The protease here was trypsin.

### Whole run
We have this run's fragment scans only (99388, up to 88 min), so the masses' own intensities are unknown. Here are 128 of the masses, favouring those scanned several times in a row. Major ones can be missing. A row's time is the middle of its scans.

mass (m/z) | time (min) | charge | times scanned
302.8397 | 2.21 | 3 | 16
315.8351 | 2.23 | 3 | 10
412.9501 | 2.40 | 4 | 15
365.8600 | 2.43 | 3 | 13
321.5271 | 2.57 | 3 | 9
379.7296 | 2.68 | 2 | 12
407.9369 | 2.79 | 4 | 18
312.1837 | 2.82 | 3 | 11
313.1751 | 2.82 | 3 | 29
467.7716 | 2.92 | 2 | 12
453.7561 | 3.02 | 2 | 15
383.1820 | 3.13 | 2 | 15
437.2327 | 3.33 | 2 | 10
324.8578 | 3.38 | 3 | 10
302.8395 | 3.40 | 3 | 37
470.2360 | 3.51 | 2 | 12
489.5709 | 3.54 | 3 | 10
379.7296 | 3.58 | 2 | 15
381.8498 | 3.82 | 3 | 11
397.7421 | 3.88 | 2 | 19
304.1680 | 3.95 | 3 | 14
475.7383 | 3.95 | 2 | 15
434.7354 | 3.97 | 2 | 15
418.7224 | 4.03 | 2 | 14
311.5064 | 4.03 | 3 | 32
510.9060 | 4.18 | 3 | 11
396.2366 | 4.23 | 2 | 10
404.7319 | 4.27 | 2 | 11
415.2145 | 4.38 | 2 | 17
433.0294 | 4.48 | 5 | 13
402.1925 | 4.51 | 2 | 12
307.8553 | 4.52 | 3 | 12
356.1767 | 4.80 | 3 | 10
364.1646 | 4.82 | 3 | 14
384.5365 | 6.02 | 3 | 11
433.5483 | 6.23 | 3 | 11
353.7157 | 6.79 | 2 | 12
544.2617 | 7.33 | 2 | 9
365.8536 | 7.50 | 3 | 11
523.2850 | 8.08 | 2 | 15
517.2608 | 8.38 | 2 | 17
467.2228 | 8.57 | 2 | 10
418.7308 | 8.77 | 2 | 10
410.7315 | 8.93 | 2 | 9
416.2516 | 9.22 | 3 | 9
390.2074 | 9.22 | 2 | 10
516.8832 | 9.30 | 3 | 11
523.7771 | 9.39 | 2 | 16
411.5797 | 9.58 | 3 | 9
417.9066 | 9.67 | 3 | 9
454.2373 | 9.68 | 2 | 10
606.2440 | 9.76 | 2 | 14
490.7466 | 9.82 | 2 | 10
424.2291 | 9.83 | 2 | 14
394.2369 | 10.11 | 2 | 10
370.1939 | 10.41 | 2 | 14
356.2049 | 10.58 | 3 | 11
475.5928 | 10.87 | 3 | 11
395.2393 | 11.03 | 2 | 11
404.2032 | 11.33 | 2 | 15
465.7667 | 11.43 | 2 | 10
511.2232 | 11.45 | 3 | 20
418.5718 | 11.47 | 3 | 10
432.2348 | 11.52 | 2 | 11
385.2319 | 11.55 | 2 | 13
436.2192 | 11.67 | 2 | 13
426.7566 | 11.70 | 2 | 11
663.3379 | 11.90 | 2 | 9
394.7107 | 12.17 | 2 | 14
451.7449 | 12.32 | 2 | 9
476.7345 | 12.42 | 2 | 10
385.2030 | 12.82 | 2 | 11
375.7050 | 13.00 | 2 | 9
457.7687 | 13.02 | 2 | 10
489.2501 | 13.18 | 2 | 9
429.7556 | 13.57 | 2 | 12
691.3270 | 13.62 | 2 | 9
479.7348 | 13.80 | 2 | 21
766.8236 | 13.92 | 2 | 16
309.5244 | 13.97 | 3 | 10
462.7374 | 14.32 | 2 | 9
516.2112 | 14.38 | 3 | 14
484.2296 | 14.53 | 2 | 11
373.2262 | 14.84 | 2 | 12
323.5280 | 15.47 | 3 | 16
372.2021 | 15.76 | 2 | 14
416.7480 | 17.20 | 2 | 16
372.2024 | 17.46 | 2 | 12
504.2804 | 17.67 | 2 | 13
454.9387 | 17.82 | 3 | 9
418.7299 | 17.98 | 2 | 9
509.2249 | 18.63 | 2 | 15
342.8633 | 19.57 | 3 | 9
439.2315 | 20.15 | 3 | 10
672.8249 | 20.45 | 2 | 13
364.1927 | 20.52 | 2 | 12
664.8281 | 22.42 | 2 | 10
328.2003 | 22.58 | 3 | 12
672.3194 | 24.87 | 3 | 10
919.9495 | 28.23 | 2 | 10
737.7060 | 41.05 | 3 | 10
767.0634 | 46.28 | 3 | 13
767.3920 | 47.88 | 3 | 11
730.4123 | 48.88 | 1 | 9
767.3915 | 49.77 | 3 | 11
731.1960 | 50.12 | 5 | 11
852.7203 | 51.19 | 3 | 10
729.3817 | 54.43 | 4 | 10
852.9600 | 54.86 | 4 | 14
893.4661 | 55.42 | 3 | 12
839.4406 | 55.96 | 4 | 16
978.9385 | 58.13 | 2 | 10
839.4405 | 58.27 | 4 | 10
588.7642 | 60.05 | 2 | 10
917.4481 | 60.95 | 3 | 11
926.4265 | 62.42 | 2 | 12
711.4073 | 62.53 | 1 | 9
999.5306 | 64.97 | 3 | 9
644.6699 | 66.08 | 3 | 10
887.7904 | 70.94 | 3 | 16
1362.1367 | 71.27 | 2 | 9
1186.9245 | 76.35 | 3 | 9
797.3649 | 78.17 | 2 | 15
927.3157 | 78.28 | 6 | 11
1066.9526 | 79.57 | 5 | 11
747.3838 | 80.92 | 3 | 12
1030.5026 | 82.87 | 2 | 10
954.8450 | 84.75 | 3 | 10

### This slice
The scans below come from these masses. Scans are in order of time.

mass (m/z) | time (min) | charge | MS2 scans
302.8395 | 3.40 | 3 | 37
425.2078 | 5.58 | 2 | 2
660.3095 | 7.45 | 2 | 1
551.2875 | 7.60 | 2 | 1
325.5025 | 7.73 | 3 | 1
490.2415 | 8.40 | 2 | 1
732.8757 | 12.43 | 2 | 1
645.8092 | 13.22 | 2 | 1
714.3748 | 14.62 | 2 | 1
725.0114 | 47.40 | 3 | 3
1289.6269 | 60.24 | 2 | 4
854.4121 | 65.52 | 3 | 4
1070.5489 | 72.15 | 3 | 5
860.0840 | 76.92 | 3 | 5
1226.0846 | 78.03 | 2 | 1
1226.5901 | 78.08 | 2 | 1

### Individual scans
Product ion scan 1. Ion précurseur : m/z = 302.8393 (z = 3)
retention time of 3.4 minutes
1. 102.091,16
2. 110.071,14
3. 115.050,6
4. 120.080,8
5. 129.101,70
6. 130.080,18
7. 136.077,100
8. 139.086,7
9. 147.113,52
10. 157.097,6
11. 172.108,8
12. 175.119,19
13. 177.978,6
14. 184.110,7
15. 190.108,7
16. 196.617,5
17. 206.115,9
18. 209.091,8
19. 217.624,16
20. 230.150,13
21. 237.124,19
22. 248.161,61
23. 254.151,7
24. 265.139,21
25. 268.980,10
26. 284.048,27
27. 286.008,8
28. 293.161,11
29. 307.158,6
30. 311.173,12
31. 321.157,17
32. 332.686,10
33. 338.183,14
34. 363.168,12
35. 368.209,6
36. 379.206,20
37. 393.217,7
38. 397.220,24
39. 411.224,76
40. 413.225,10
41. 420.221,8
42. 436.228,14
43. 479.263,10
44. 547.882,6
Explained peaks:
  136.077 immonium Y
  411.224 y3
  129.101 y1-H2O
  248.161 y2
  147.113 y1
  397.220 b4
  379.206 b4-H2O
  230.150 y2-H2O
  479.263 b5-NH3
  332.686 y6++
  206.115 y3++
  393.217 y3-H2O
  254.151 internal PGV
  190.108 b4-H2O++
  157.097 internal GV
Potential peptides: {"NKPGVYTK": "99%"}

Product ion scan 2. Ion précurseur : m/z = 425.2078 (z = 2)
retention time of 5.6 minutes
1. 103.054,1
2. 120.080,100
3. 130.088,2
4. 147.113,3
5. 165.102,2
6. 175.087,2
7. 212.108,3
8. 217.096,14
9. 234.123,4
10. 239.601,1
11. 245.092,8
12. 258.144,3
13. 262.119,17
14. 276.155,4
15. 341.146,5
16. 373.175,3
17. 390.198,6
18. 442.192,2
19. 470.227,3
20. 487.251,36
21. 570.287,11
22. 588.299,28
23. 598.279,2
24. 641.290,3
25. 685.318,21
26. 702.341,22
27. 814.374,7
Explained peaks:
  120.080 immonium F
  588.299 y5
  702.341 y6
  685.318 y6-NH3
  262.119 b2
  570.287 y5-H2O
  245.092 b2-NH3
  276.155 y2
  234.123 a2
  147.113 y1
  258.144 y2-H2O
  442.192 internal PSQE
  130.088 y1-NH3
Potential peptides: {"FNPSQEK": "95%"}

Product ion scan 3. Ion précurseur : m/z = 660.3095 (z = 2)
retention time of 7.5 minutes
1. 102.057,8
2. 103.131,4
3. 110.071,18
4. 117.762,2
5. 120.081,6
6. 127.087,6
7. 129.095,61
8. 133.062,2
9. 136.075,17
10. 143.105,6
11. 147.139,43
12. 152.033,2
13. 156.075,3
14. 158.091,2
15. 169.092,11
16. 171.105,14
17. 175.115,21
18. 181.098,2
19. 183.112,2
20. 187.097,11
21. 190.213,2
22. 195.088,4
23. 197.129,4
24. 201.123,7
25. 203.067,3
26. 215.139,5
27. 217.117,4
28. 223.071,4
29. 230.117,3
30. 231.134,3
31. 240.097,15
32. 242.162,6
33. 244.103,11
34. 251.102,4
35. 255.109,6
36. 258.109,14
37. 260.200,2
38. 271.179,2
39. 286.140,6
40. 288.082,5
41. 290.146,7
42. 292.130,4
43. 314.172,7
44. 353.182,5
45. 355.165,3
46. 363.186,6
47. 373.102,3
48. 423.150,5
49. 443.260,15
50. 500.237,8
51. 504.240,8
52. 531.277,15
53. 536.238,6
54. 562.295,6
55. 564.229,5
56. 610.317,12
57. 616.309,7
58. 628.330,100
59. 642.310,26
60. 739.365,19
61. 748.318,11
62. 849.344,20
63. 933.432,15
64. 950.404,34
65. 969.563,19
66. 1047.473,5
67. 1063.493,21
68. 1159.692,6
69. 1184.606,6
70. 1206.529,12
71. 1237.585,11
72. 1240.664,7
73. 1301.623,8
Explained peaks:
  628.330 y6
  739.365 y7-NH3
  136.075 immonium Y
  531.277 y5
  1206.529 y11
  610.317 y6-H2O
  286.140 b3
  536.238 a5
  363.186 y3
  353.182 internal PPAS
  288.082 internal GDD
  564.229 b5
Potential peptides: {"LGDDYQPPASEK": "99%"}

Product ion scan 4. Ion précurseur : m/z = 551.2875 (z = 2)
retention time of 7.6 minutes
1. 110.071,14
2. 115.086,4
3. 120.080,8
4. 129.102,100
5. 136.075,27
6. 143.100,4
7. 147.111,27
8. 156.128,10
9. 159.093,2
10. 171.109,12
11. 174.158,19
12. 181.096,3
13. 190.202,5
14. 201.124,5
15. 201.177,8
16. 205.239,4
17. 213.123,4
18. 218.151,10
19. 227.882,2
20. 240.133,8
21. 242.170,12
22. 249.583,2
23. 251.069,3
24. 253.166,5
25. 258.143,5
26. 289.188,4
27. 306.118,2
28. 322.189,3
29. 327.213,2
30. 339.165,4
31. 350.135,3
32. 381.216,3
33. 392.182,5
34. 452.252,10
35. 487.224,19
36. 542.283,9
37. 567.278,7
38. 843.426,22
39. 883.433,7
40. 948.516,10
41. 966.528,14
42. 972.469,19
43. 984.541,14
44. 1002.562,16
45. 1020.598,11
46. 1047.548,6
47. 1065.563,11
Explained peaks:
  129.102 y1-H2O
  136.075 immonium Y
  147.111 y1
  843.426 y7
  972.469 y8
  218.151 y2
  452.252 y4
  240.133 b2-H2O
  567.278 y5
  392.182 internal YLD
  201.124 y2-NH3
  258.143 b2
  289.188 y3
  350.135 internal DYA
Potential peptides: {"KEYLDYAAK with an M+1 precursor": "99%"}

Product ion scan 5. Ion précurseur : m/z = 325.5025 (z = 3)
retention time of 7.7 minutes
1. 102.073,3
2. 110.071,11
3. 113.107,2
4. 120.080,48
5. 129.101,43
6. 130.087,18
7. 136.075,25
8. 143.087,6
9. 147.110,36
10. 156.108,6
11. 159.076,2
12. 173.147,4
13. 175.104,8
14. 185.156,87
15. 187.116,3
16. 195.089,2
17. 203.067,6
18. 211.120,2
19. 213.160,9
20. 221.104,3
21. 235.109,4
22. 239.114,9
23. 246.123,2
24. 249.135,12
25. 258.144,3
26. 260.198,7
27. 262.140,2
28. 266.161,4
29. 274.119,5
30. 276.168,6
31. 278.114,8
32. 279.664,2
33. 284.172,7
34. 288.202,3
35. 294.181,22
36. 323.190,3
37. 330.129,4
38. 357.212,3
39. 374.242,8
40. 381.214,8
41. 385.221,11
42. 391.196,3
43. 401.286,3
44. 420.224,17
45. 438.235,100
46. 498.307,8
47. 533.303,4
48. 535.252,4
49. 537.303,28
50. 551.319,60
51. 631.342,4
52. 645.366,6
Explained peaks:
  120.080 immonium F
  129.101 y1-H2O
  147.110 y1
  130.087 y1-NH3
  385.221 y3
  110.071 immonium H
  498.307 y4
  284.172 y2
  645.366 y5
  266.161 y2-H2O
  330.129 b3
  323.190 y5++
Potential peptides: {"VDDFITHK": "99%"}

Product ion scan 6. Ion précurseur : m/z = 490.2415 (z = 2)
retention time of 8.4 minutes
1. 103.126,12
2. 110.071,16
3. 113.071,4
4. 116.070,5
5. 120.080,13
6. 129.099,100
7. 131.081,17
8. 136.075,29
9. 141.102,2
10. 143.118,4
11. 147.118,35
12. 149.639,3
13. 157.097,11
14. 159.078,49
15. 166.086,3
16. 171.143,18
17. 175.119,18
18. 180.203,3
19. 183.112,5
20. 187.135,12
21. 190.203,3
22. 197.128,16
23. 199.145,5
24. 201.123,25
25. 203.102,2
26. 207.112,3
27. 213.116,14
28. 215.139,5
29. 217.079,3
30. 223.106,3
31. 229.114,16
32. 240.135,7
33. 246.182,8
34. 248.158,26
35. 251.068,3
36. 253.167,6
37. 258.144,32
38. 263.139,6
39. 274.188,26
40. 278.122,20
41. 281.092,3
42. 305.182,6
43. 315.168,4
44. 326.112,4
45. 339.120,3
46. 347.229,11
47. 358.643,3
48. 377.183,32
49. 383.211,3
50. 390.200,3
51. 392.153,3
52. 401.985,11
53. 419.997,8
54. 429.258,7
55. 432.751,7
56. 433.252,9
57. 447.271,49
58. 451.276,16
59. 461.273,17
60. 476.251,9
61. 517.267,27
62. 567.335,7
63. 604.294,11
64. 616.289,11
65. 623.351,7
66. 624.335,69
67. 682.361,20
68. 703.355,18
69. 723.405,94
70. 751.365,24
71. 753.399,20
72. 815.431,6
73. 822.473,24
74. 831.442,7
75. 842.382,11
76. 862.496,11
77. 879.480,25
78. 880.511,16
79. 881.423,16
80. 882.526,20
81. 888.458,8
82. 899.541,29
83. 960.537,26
Explained peaks:
  517.267 y5
  248.158 y2
  201.123 a2
  751.365 y7
  229.114 b2
  120.080 immonium F
  604.294 y6
  305.182 y3
Potential peptides: {"VEFSPDGTK": "60%", "anything else": "40%"}

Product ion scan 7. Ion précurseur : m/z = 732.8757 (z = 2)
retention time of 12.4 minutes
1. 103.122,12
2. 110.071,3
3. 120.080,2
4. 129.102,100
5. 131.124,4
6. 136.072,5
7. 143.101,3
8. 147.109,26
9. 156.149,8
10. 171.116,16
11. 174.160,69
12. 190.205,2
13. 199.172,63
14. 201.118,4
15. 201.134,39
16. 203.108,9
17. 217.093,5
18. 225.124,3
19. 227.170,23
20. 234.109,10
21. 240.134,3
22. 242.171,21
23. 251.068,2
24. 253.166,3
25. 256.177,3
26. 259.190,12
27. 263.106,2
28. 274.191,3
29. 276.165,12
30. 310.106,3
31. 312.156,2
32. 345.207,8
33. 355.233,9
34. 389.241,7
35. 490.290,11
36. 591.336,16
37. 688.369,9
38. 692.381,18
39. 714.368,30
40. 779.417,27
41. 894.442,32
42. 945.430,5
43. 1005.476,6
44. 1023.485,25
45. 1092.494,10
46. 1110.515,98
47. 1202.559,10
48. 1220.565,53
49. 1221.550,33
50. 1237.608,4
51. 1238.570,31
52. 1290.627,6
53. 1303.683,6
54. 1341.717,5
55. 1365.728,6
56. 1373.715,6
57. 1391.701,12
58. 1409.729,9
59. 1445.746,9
Explained peaks:
  129.102 y1-H2O
  1110.515 y10
  1220.565 y11-H2O
  1221.550 y11-NH3
  894.442 y8
  1238.570 y11
  779.417 y7
  1023.485 y9
  692.381 y6
  591.336 y5
  490.290 y4
  1092.494 y10-H2O
  355.233 b3
  389.241 y3
  1005.476 y9-H2O
Potential peptides: {"LLQSEDSTTTLEK": "99%"}

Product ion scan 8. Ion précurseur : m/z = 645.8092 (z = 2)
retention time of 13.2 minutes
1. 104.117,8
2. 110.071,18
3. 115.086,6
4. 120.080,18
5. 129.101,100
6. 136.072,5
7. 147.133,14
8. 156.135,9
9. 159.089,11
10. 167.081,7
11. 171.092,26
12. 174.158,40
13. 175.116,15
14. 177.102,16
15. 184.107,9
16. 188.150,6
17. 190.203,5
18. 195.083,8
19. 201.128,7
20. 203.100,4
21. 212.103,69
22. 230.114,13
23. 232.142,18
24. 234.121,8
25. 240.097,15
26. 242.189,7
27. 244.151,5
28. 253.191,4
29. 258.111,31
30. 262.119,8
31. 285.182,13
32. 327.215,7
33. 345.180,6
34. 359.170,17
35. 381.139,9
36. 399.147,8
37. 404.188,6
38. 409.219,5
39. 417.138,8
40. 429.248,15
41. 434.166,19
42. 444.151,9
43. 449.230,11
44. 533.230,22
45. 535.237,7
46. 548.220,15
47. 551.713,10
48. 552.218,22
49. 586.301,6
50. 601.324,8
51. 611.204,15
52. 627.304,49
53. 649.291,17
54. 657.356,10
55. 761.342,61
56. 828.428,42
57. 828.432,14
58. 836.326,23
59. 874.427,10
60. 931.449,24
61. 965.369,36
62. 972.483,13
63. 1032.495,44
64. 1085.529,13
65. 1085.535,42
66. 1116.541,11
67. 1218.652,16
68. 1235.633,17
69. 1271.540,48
Explained peaks:
  761.342 y6
  1032.495 y9
  258.111 b2
  931.449 y8
  533.230 y4
  240.097 b2-H2O
  230.114 a2
  874.427 y7
  399.147 b4-NH3
  404.188 y3
Potential peptides: {"QETGIDLENDR with an M+1 precursor": "90%"}

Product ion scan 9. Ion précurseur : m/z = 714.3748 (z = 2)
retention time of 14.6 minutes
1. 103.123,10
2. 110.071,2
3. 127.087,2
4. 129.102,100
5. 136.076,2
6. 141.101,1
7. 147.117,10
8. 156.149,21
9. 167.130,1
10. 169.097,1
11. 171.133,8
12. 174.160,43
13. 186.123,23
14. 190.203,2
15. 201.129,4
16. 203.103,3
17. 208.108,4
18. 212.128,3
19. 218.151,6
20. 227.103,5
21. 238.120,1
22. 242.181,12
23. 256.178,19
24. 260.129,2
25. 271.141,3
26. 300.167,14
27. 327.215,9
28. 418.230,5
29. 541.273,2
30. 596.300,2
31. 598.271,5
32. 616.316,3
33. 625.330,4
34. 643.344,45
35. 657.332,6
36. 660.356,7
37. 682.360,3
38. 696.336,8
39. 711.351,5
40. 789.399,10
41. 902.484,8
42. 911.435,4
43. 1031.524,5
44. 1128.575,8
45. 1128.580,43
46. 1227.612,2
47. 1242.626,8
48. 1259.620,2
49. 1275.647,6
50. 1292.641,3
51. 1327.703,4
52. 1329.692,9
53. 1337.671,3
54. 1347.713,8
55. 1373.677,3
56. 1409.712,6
Explained peaks:
  129.102 y1-H2O
  1128.580 y10
  186.123 b2
  300.167 b3
  789.399 y7
  1242.626 y11
  902.484 y8
  660.356 y6
  218.151 y2
  598.271 internal PEIEE
  418.230 y4
  1031.524 y9
  169.097 b2-NH3
Potential peptides: {"GKNPEIEEIAEAK": "99%"}

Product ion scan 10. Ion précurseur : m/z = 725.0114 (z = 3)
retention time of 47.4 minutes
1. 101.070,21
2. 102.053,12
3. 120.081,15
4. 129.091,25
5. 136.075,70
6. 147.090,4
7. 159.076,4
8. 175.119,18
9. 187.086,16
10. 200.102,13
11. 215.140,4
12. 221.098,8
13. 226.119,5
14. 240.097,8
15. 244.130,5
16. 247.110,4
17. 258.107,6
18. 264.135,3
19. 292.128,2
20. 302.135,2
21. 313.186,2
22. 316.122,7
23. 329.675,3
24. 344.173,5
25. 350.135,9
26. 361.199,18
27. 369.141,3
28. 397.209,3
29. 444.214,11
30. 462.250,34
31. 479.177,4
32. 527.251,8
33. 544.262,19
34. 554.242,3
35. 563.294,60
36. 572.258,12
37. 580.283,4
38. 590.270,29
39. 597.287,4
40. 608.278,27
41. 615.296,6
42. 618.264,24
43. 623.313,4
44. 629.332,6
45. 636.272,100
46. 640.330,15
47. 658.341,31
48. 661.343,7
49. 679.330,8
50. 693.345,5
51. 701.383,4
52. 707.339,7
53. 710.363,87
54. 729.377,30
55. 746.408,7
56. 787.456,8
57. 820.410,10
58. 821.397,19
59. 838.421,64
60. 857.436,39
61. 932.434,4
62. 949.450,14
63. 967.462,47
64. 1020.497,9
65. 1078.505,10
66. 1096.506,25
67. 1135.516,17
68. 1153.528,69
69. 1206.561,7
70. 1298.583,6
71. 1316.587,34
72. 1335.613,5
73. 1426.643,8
Explained peaks:
  710.363 y5
  136.075 immonium Y
  1153.528 y9
  838.421 y6
  563.294 y4
  967.462 y7
  857.436 b8
  462.250 y3
  1316.587 y10
  658.341 b6
  729.377 b7
  1096.506 y8
  101.070 immonium Q
  821.397 y6-NH3
  361.199 y2
  175.119 y1
  1135.516 y9-H2O
  120.081 immonium F
  640.330 b6-H2O
  949.450 y7-H2O
  200.102 internal AQ
  444.214 b4
  1078.505 y8-H2O
  820.410 y6-H2O
  350.135 internal YGE
  1020.497 b9
  240.097 internal EQ-H2O
  527.251 b5-H2O
  1426.643 y11-H2O
  1206.561 b11
  1298.583 y10-H2O
  258.107 internal EQ
  344.173 y2-NH3
  1335.613 b12
  226.119 b2-H2O
  693.345 y5-NH3
  244.130 b2
  701.383 a7
  479.177 internal YGEE
  215.140 internal TL
  264.135 internal QY-CO
  329.675 b6++
  292.128 internal QY
  313.186 internal LAQ
  302.135 internal AET
Potential peptides: {"DKAETLAQYGEEQFTTWR": "99%"}

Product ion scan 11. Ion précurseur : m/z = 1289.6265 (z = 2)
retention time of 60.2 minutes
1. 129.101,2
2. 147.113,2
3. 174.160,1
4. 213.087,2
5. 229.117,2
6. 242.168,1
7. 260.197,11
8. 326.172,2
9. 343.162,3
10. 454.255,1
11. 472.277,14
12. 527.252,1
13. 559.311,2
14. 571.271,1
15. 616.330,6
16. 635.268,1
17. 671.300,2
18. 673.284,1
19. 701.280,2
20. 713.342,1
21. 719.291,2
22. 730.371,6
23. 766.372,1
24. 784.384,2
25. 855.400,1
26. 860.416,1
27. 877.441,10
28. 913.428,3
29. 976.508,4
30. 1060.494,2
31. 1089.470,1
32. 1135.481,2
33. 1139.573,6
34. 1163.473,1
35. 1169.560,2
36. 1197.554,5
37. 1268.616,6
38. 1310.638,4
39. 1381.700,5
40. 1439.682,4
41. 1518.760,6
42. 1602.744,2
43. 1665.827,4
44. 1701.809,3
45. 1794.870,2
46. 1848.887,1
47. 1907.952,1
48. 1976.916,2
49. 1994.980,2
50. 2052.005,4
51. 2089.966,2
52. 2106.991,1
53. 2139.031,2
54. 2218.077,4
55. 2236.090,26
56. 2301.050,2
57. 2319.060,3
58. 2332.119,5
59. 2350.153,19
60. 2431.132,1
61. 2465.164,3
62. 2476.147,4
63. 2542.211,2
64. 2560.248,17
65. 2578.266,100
Explained peaks:
  2236.090 y20
  2350.153 y21
  472.277 y4
  260.197 y2
  877.441 y8
  616.330 y6
  1268.616 y11
  1139.573 y10
  730.371 y7
  1518.760 y13
  1197.554 b11
  1381.700 y12
  2332.119 y21-H2O
  976.508 y9
  2052.005 y18
  2218.077 y20-H2O
  1439.682 b13
  1310.638 b12
  1665.827 y14
  1701.809 b15
  2319.060 b21
  343.162 b3
  913.428 b9
  2465.164 y22
  1602.744 b14
  213.087 internal PD
  784.384 b8
  1060.494 b10
  559.311 y5
  2139.031 y19
  129.101 y1-H2O
  147.113 y1
  2089.966 b19-NH3
  1994.980 y17
  671.300 b7
  2301.050 b21-H2O
  229.117 b2
  326.172 internal PDI
  1794.870 y15
  1169.560 a11
  571.271 internal PSGSLE
  860.416 y8-NH3
  1907.952 y16
  766.372 b8-H2O
  2106.991 b19
  713.342 y7-NH3
  1848.887 b16
  527.252 b5
Potential peptides: {"LDNPSGSLEFHLEYVFNGSPDIK": "99%"}

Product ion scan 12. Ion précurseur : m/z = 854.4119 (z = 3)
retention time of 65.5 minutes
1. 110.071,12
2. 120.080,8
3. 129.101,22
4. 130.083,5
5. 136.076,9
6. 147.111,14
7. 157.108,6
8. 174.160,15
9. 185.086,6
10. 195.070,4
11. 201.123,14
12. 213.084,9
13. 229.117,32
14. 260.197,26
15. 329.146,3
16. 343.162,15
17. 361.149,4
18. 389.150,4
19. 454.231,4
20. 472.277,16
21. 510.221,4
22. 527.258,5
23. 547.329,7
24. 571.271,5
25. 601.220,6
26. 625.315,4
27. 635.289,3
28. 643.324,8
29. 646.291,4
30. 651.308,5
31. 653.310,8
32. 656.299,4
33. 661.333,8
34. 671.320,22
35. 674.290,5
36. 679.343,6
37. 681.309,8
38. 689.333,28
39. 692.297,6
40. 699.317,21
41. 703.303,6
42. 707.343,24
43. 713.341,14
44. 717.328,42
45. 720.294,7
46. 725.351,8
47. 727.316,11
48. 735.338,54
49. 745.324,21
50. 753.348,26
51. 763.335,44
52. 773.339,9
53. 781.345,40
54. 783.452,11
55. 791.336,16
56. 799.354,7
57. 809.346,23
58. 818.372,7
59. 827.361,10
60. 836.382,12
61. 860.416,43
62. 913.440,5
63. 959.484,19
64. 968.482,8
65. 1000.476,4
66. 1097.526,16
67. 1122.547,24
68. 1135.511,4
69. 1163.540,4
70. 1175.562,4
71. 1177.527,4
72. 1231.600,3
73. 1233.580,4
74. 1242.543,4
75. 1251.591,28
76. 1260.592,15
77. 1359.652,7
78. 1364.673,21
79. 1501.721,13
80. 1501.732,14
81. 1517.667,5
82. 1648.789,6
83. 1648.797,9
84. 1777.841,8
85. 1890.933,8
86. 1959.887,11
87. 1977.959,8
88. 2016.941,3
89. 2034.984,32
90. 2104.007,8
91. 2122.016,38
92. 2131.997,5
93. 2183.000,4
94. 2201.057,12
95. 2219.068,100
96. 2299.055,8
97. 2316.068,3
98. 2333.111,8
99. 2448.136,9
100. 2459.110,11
Against scan 11, this peptide measures about 17.02 Da lighter. Shared peaks include scan 11's b2, b3, y1, y2 and y4. Shifted by that mass: scan 11's y7 to 713.341, y8 to 860.416, y9 to 959.484, y10 to 1122.547, y11 to 1251.591.
Explained peaks:
  2219.068 y20
  860.416 y8
  2122.016 y19
  229.117 b2
  2034.984 y18
  1251.591 y11
  260.197 y2
  1122.547 y10
  129.101 y1-H2O
  1364.673 y12
  959.484 y9
  472.277 y4
  343.162 b3
  713.341 y7
  1501.732 y13
  147.111 y1
  201.123 a2
  2201.057 y20-H2O
  110.071 immonium H
  1648.797 y14
  2448.136 y22
  136.076 immonium Y
  2333.111 y21
  1777.841 y15
  1977.959 y17
  1890.933 y16
  120.080 immonium F
  2104.007 y19-H2O
  571.271 internal PSGSLE
  527.258 internal LEFH
  1233.580 y11-H2O
  510.221 b5-NH3
  2316.068 y21-NH3
  329.146 internal PSGS
Potential peptides: {"LDNPSGSLEFHLEYVFN[-17.0265]GSPDIK": "70%", "anything else": "30%"}

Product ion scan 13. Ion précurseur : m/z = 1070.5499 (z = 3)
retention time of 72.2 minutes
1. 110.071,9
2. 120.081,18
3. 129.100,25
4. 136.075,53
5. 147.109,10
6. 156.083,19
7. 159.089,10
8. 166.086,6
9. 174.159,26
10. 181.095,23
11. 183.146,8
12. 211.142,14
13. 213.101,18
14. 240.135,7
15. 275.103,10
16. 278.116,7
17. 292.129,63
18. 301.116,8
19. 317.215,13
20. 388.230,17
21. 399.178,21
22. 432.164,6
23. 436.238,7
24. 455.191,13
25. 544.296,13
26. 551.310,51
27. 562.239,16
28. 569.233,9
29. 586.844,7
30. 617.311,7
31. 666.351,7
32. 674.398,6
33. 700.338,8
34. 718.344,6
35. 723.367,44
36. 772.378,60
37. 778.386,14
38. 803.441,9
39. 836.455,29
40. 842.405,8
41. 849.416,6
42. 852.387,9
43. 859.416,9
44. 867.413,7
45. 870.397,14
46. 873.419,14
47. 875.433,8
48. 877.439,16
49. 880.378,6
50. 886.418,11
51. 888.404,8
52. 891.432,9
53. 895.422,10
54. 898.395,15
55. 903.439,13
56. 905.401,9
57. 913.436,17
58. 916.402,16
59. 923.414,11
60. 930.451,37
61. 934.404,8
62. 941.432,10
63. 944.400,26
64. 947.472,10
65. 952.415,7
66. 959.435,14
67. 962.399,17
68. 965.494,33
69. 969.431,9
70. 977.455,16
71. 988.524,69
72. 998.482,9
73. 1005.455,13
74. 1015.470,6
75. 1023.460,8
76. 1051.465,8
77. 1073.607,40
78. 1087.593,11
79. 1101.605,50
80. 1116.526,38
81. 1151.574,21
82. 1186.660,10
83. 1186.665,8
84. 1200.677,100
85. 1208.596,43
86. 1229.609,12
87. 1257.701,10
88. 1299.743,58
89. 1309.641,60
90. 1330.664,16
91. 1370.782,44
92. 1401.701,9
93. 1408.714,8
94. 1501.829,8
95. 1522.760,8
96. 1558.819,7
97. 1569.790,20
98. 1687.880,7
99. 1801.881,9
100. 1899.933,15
Explained peaks:
  1200.677 b13
  988.524 b11
  292.129 internal YAG
  1309.641 y12
  1299.743 b14
  136.075 immonium Y
  1101.605 b12
  1370.782 b15
  723.367 y7
  1208.596 y11
  1073.607 a12
  965.494 y9
  836.455 y8
  1151.574 y10
  211.142 b2
  317.215 y3
  947.472 y9-H2O
  159.089 immonium W
  803.441 b8
  110.071 immonium H
  301.116 internal GEN
  1522.760 y14
  1501.829 b16
  1408.714 y13
  183.146 a2
  666.351 y6
  1687.880 b18
  674.398 b7
Potential peptides: {"LPLVGGHEGAGIVVAMGENVTGWEIGDYAGIK": "99%"}

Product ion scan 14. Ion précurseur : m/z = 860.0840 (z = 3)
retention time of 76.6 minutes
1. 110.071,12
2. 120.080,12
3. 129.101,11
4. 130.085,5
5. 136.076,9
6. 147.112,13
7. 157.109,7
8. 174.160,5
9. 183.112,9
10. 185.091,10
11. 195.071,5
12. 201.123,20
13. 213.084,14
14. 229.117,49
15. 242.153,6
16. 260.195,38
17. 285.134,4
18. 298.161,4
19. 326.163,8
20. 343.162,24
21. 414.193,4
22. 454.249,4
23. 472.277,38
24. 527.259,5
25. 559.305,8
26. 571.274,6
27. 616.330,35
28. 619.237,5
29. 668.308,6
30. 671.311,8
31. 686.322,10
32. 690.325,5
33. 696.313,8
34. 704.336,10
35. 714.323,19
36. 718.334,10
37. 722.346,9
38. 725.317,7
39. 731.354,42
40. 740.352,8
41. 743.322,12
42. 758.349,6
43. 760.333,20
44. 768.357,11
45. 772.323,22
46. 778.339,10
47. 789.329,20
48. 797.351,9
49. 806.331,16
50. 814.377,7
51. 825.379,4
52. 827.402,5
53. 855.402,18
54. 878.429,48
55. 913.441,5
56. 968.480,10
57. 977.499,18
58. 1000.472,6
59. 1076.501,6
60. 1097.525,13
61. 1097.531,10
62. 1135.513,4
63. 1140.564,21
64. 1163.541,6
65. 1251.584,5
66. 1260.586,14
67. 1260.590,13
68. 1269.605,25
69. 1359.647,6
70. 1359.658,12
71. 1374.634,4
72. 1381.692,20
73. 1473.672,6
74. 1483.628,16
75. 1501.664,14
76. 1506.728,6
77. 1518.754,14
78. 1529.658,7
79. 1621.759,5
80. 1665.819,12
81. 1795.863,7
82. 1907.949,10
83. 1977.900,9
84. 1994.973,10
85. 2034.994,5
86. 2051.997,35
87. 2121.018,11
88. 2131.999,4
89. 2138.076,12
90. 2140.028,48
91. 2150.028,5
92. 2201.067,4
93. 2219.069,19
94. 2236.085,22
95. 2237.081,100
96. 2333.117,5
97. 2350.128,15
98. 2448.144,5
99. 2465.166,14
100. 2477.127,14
The same neutral mass as scan 11, at another charge, but 16 min later. Shared peaks include that scan's y13, y14, y16, y17, y18, y20, y21 and y22.
Explained peaks:
  229.117 b2
  472.277 y4
  260.195 y2
  2051.997 y18
  616.330 y6
  343.162 b3
  2236.085 y20
  1381.692 y12
  201.123 a2
  2219.069 y20-NH3
  2350.128 y21
  2465.166 y22
  1518.754 y13
  147.112 y1
  110.071 immonium H
  120.080 immonium F
  1665.819 y14
  2121.018 y19-H2O
  129.101 y1-H2O
  1907.949 y16
  1994.973 y17
  136.076 immonium Y
  559.305 y5
  571.274 internal PSGSLE
  527.259 internal LEFH
  2034.994 y18-NH3
  2448.144 y22-NH3
  2333.117 y21-NH3
  1251.584 y11-NH3
  130.085 y1-NH3
Potential peptides: {"LDNPSGSLEFHLEYVFNGSPDIK": "99%"}

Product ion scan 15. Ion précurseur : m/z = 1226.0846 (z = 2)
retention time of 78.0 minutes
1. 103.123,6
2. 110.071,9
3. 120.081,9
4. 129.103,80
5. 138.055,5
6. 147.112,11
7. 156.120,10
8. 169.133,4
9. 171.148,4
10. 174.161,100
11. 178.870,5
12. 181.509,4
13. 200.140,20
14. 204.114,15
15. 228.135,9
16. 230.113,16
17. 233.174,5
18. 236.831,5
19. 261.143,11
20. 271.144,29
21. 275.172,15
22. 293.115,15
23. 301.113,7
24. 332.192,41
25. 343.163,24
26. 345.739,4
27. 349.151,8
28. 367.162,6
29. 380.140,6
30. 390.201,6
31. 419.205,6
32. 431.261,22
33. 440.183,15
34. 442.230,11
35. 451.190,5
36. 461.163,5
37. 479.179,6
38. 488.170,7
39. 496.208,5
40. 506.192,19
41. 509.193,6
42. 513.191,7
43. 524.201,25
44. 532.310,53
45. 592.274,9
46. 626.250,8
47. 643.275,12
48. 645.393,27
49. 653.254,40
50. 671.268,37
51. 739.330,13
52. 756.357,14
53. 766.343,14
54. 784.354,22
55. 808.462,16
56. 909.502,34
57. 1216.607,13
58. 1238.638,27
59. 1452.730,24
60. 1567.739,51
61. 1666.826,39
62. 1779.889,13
Explained peaks:
  129.103 y1-H2O
  532.310 y6
  1567.739 y15
  332.192 y4
  653.254 b6-H2O
  1666.826 y16
  671.268 b6
  909.502 y9
  645.393 y7
  1238.638 y12
  524.201 b5
  1452.730 y14
  431.261 y5
  784.354 b7
  506.192 b5-H2O
  808.462 y8
  440.183 internal YEF
  275.172 y3
  293.115 internal YE
  756.357 a7
  766.343 b7-H2O
  1779.889 y17
  643.275 a6
  147.112 y1
  228.135 internal VGA
  120.081 immonium F
  390.201 internal EFI
  496.208 a5
Potential peptides: {"SGSYEFIVDDVDDVTYLTVGAGK with an M+1 precursor": "99%"}

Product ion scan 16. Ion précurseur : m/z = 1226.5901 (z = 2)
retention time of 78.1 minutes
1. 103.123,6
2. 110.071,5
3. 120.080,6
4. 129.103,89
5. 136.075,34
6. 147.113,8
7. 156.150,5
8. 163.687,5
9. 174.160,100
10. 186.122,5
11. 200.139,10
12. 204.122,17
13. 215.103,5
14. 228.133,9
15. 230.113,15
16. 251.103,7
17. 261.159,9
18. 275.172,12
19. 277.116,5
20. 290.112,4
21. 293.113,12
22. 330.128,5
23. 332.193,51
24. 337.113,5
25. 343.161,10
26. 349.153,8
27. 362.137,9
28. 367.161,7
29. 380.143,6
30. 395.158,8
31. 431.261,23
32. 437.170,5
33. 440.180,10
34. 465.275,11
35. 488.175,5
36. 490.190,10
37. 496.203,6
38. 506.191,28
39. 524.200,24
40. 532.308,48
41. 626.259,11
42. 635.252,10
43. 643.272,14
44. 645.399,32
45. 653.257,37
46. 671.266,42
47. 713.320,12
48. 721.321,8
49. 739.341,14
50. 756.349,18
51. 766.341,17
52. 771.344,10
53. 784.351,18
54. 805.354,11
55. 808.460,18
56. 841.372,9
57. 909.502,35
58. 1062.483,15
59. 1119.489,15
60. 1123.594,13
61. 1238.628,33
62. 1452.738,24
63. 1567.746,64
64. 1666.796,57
Explained peaks:
  129.103 y1-H2O
  1567.746 y15
  332.193 y4
  532.308 y6
  671.266 b6
  653.257 b6-H2O
  909.502 y9
  136.075 immonium Y
  1238.628 y12
  645.399 y7
  506.191 b5-H2O
  524.200 b5
  431.261 y5
  808.460 y8
  784.351 b7
  766.341 b7-H2O
  643.272 a6
  1123.594 y11
  293.113 internal YE
  275.172 y3
  440.180 internal YEF
  261.159 internal FI
  362.137 internal SYE-H2O
  228.133 internal VGA
  395.158 b4
  147.113 y1
  367.161 a4
  251.103 internal SY
  496.203 a5
  120.080 immonium F
  380.143 internal SYE
  186.122 y2-H2O
  330.128 internal VDD
  215.103 internal VD
  277.116 internal EF
Potential peptides: {"SGSYEFIVDDVDDVTYLTVGAGK with an M+2 precursor": "99%"}

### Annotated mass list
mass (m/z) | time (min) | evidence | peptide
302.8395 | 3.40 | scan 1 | NKPGVYTK
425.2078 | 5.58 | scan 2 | FNPSQEK
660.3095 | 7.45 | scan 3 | LGDDYQPPASEK
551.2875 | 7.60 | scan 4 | KEYLDYAAK with an M+1 precursor
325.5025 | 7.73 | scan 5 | VDDFITHK
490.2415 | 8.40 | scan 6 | VEFSPDGTK (uncertain)
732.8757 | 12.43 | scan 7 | LLQSEDSTTTLEK
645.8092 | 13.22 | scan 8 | QETGIDLENDR with an M+1 precursor
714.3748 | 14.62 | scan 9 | GKNPEIEEIAEAK
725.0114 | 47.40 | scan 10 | DKAETLAQYGEEQFTTWR
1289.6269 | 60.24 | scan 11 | LDNPSGSLEFHLEYVFNGSPDIK
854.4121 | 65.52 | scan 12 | LDNPSGSLEFHLEYVFN[-17.0265]GSPDIK (uncertain)
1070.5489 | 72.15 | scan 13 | LPLVGGHEGAGIVVAMGENVTGWEIGDYAGIK
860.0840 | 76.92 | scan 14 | LDNPSGSLEFHLEYVFNGSPDIK
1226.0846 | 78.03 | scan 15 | SGSYEFIVDDVDDVTYLTVGAGK with an M+1 precursor
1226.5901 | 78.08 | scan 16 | SGSYEFIVDDVDDVTYLTVGAGK with an M+2 precursor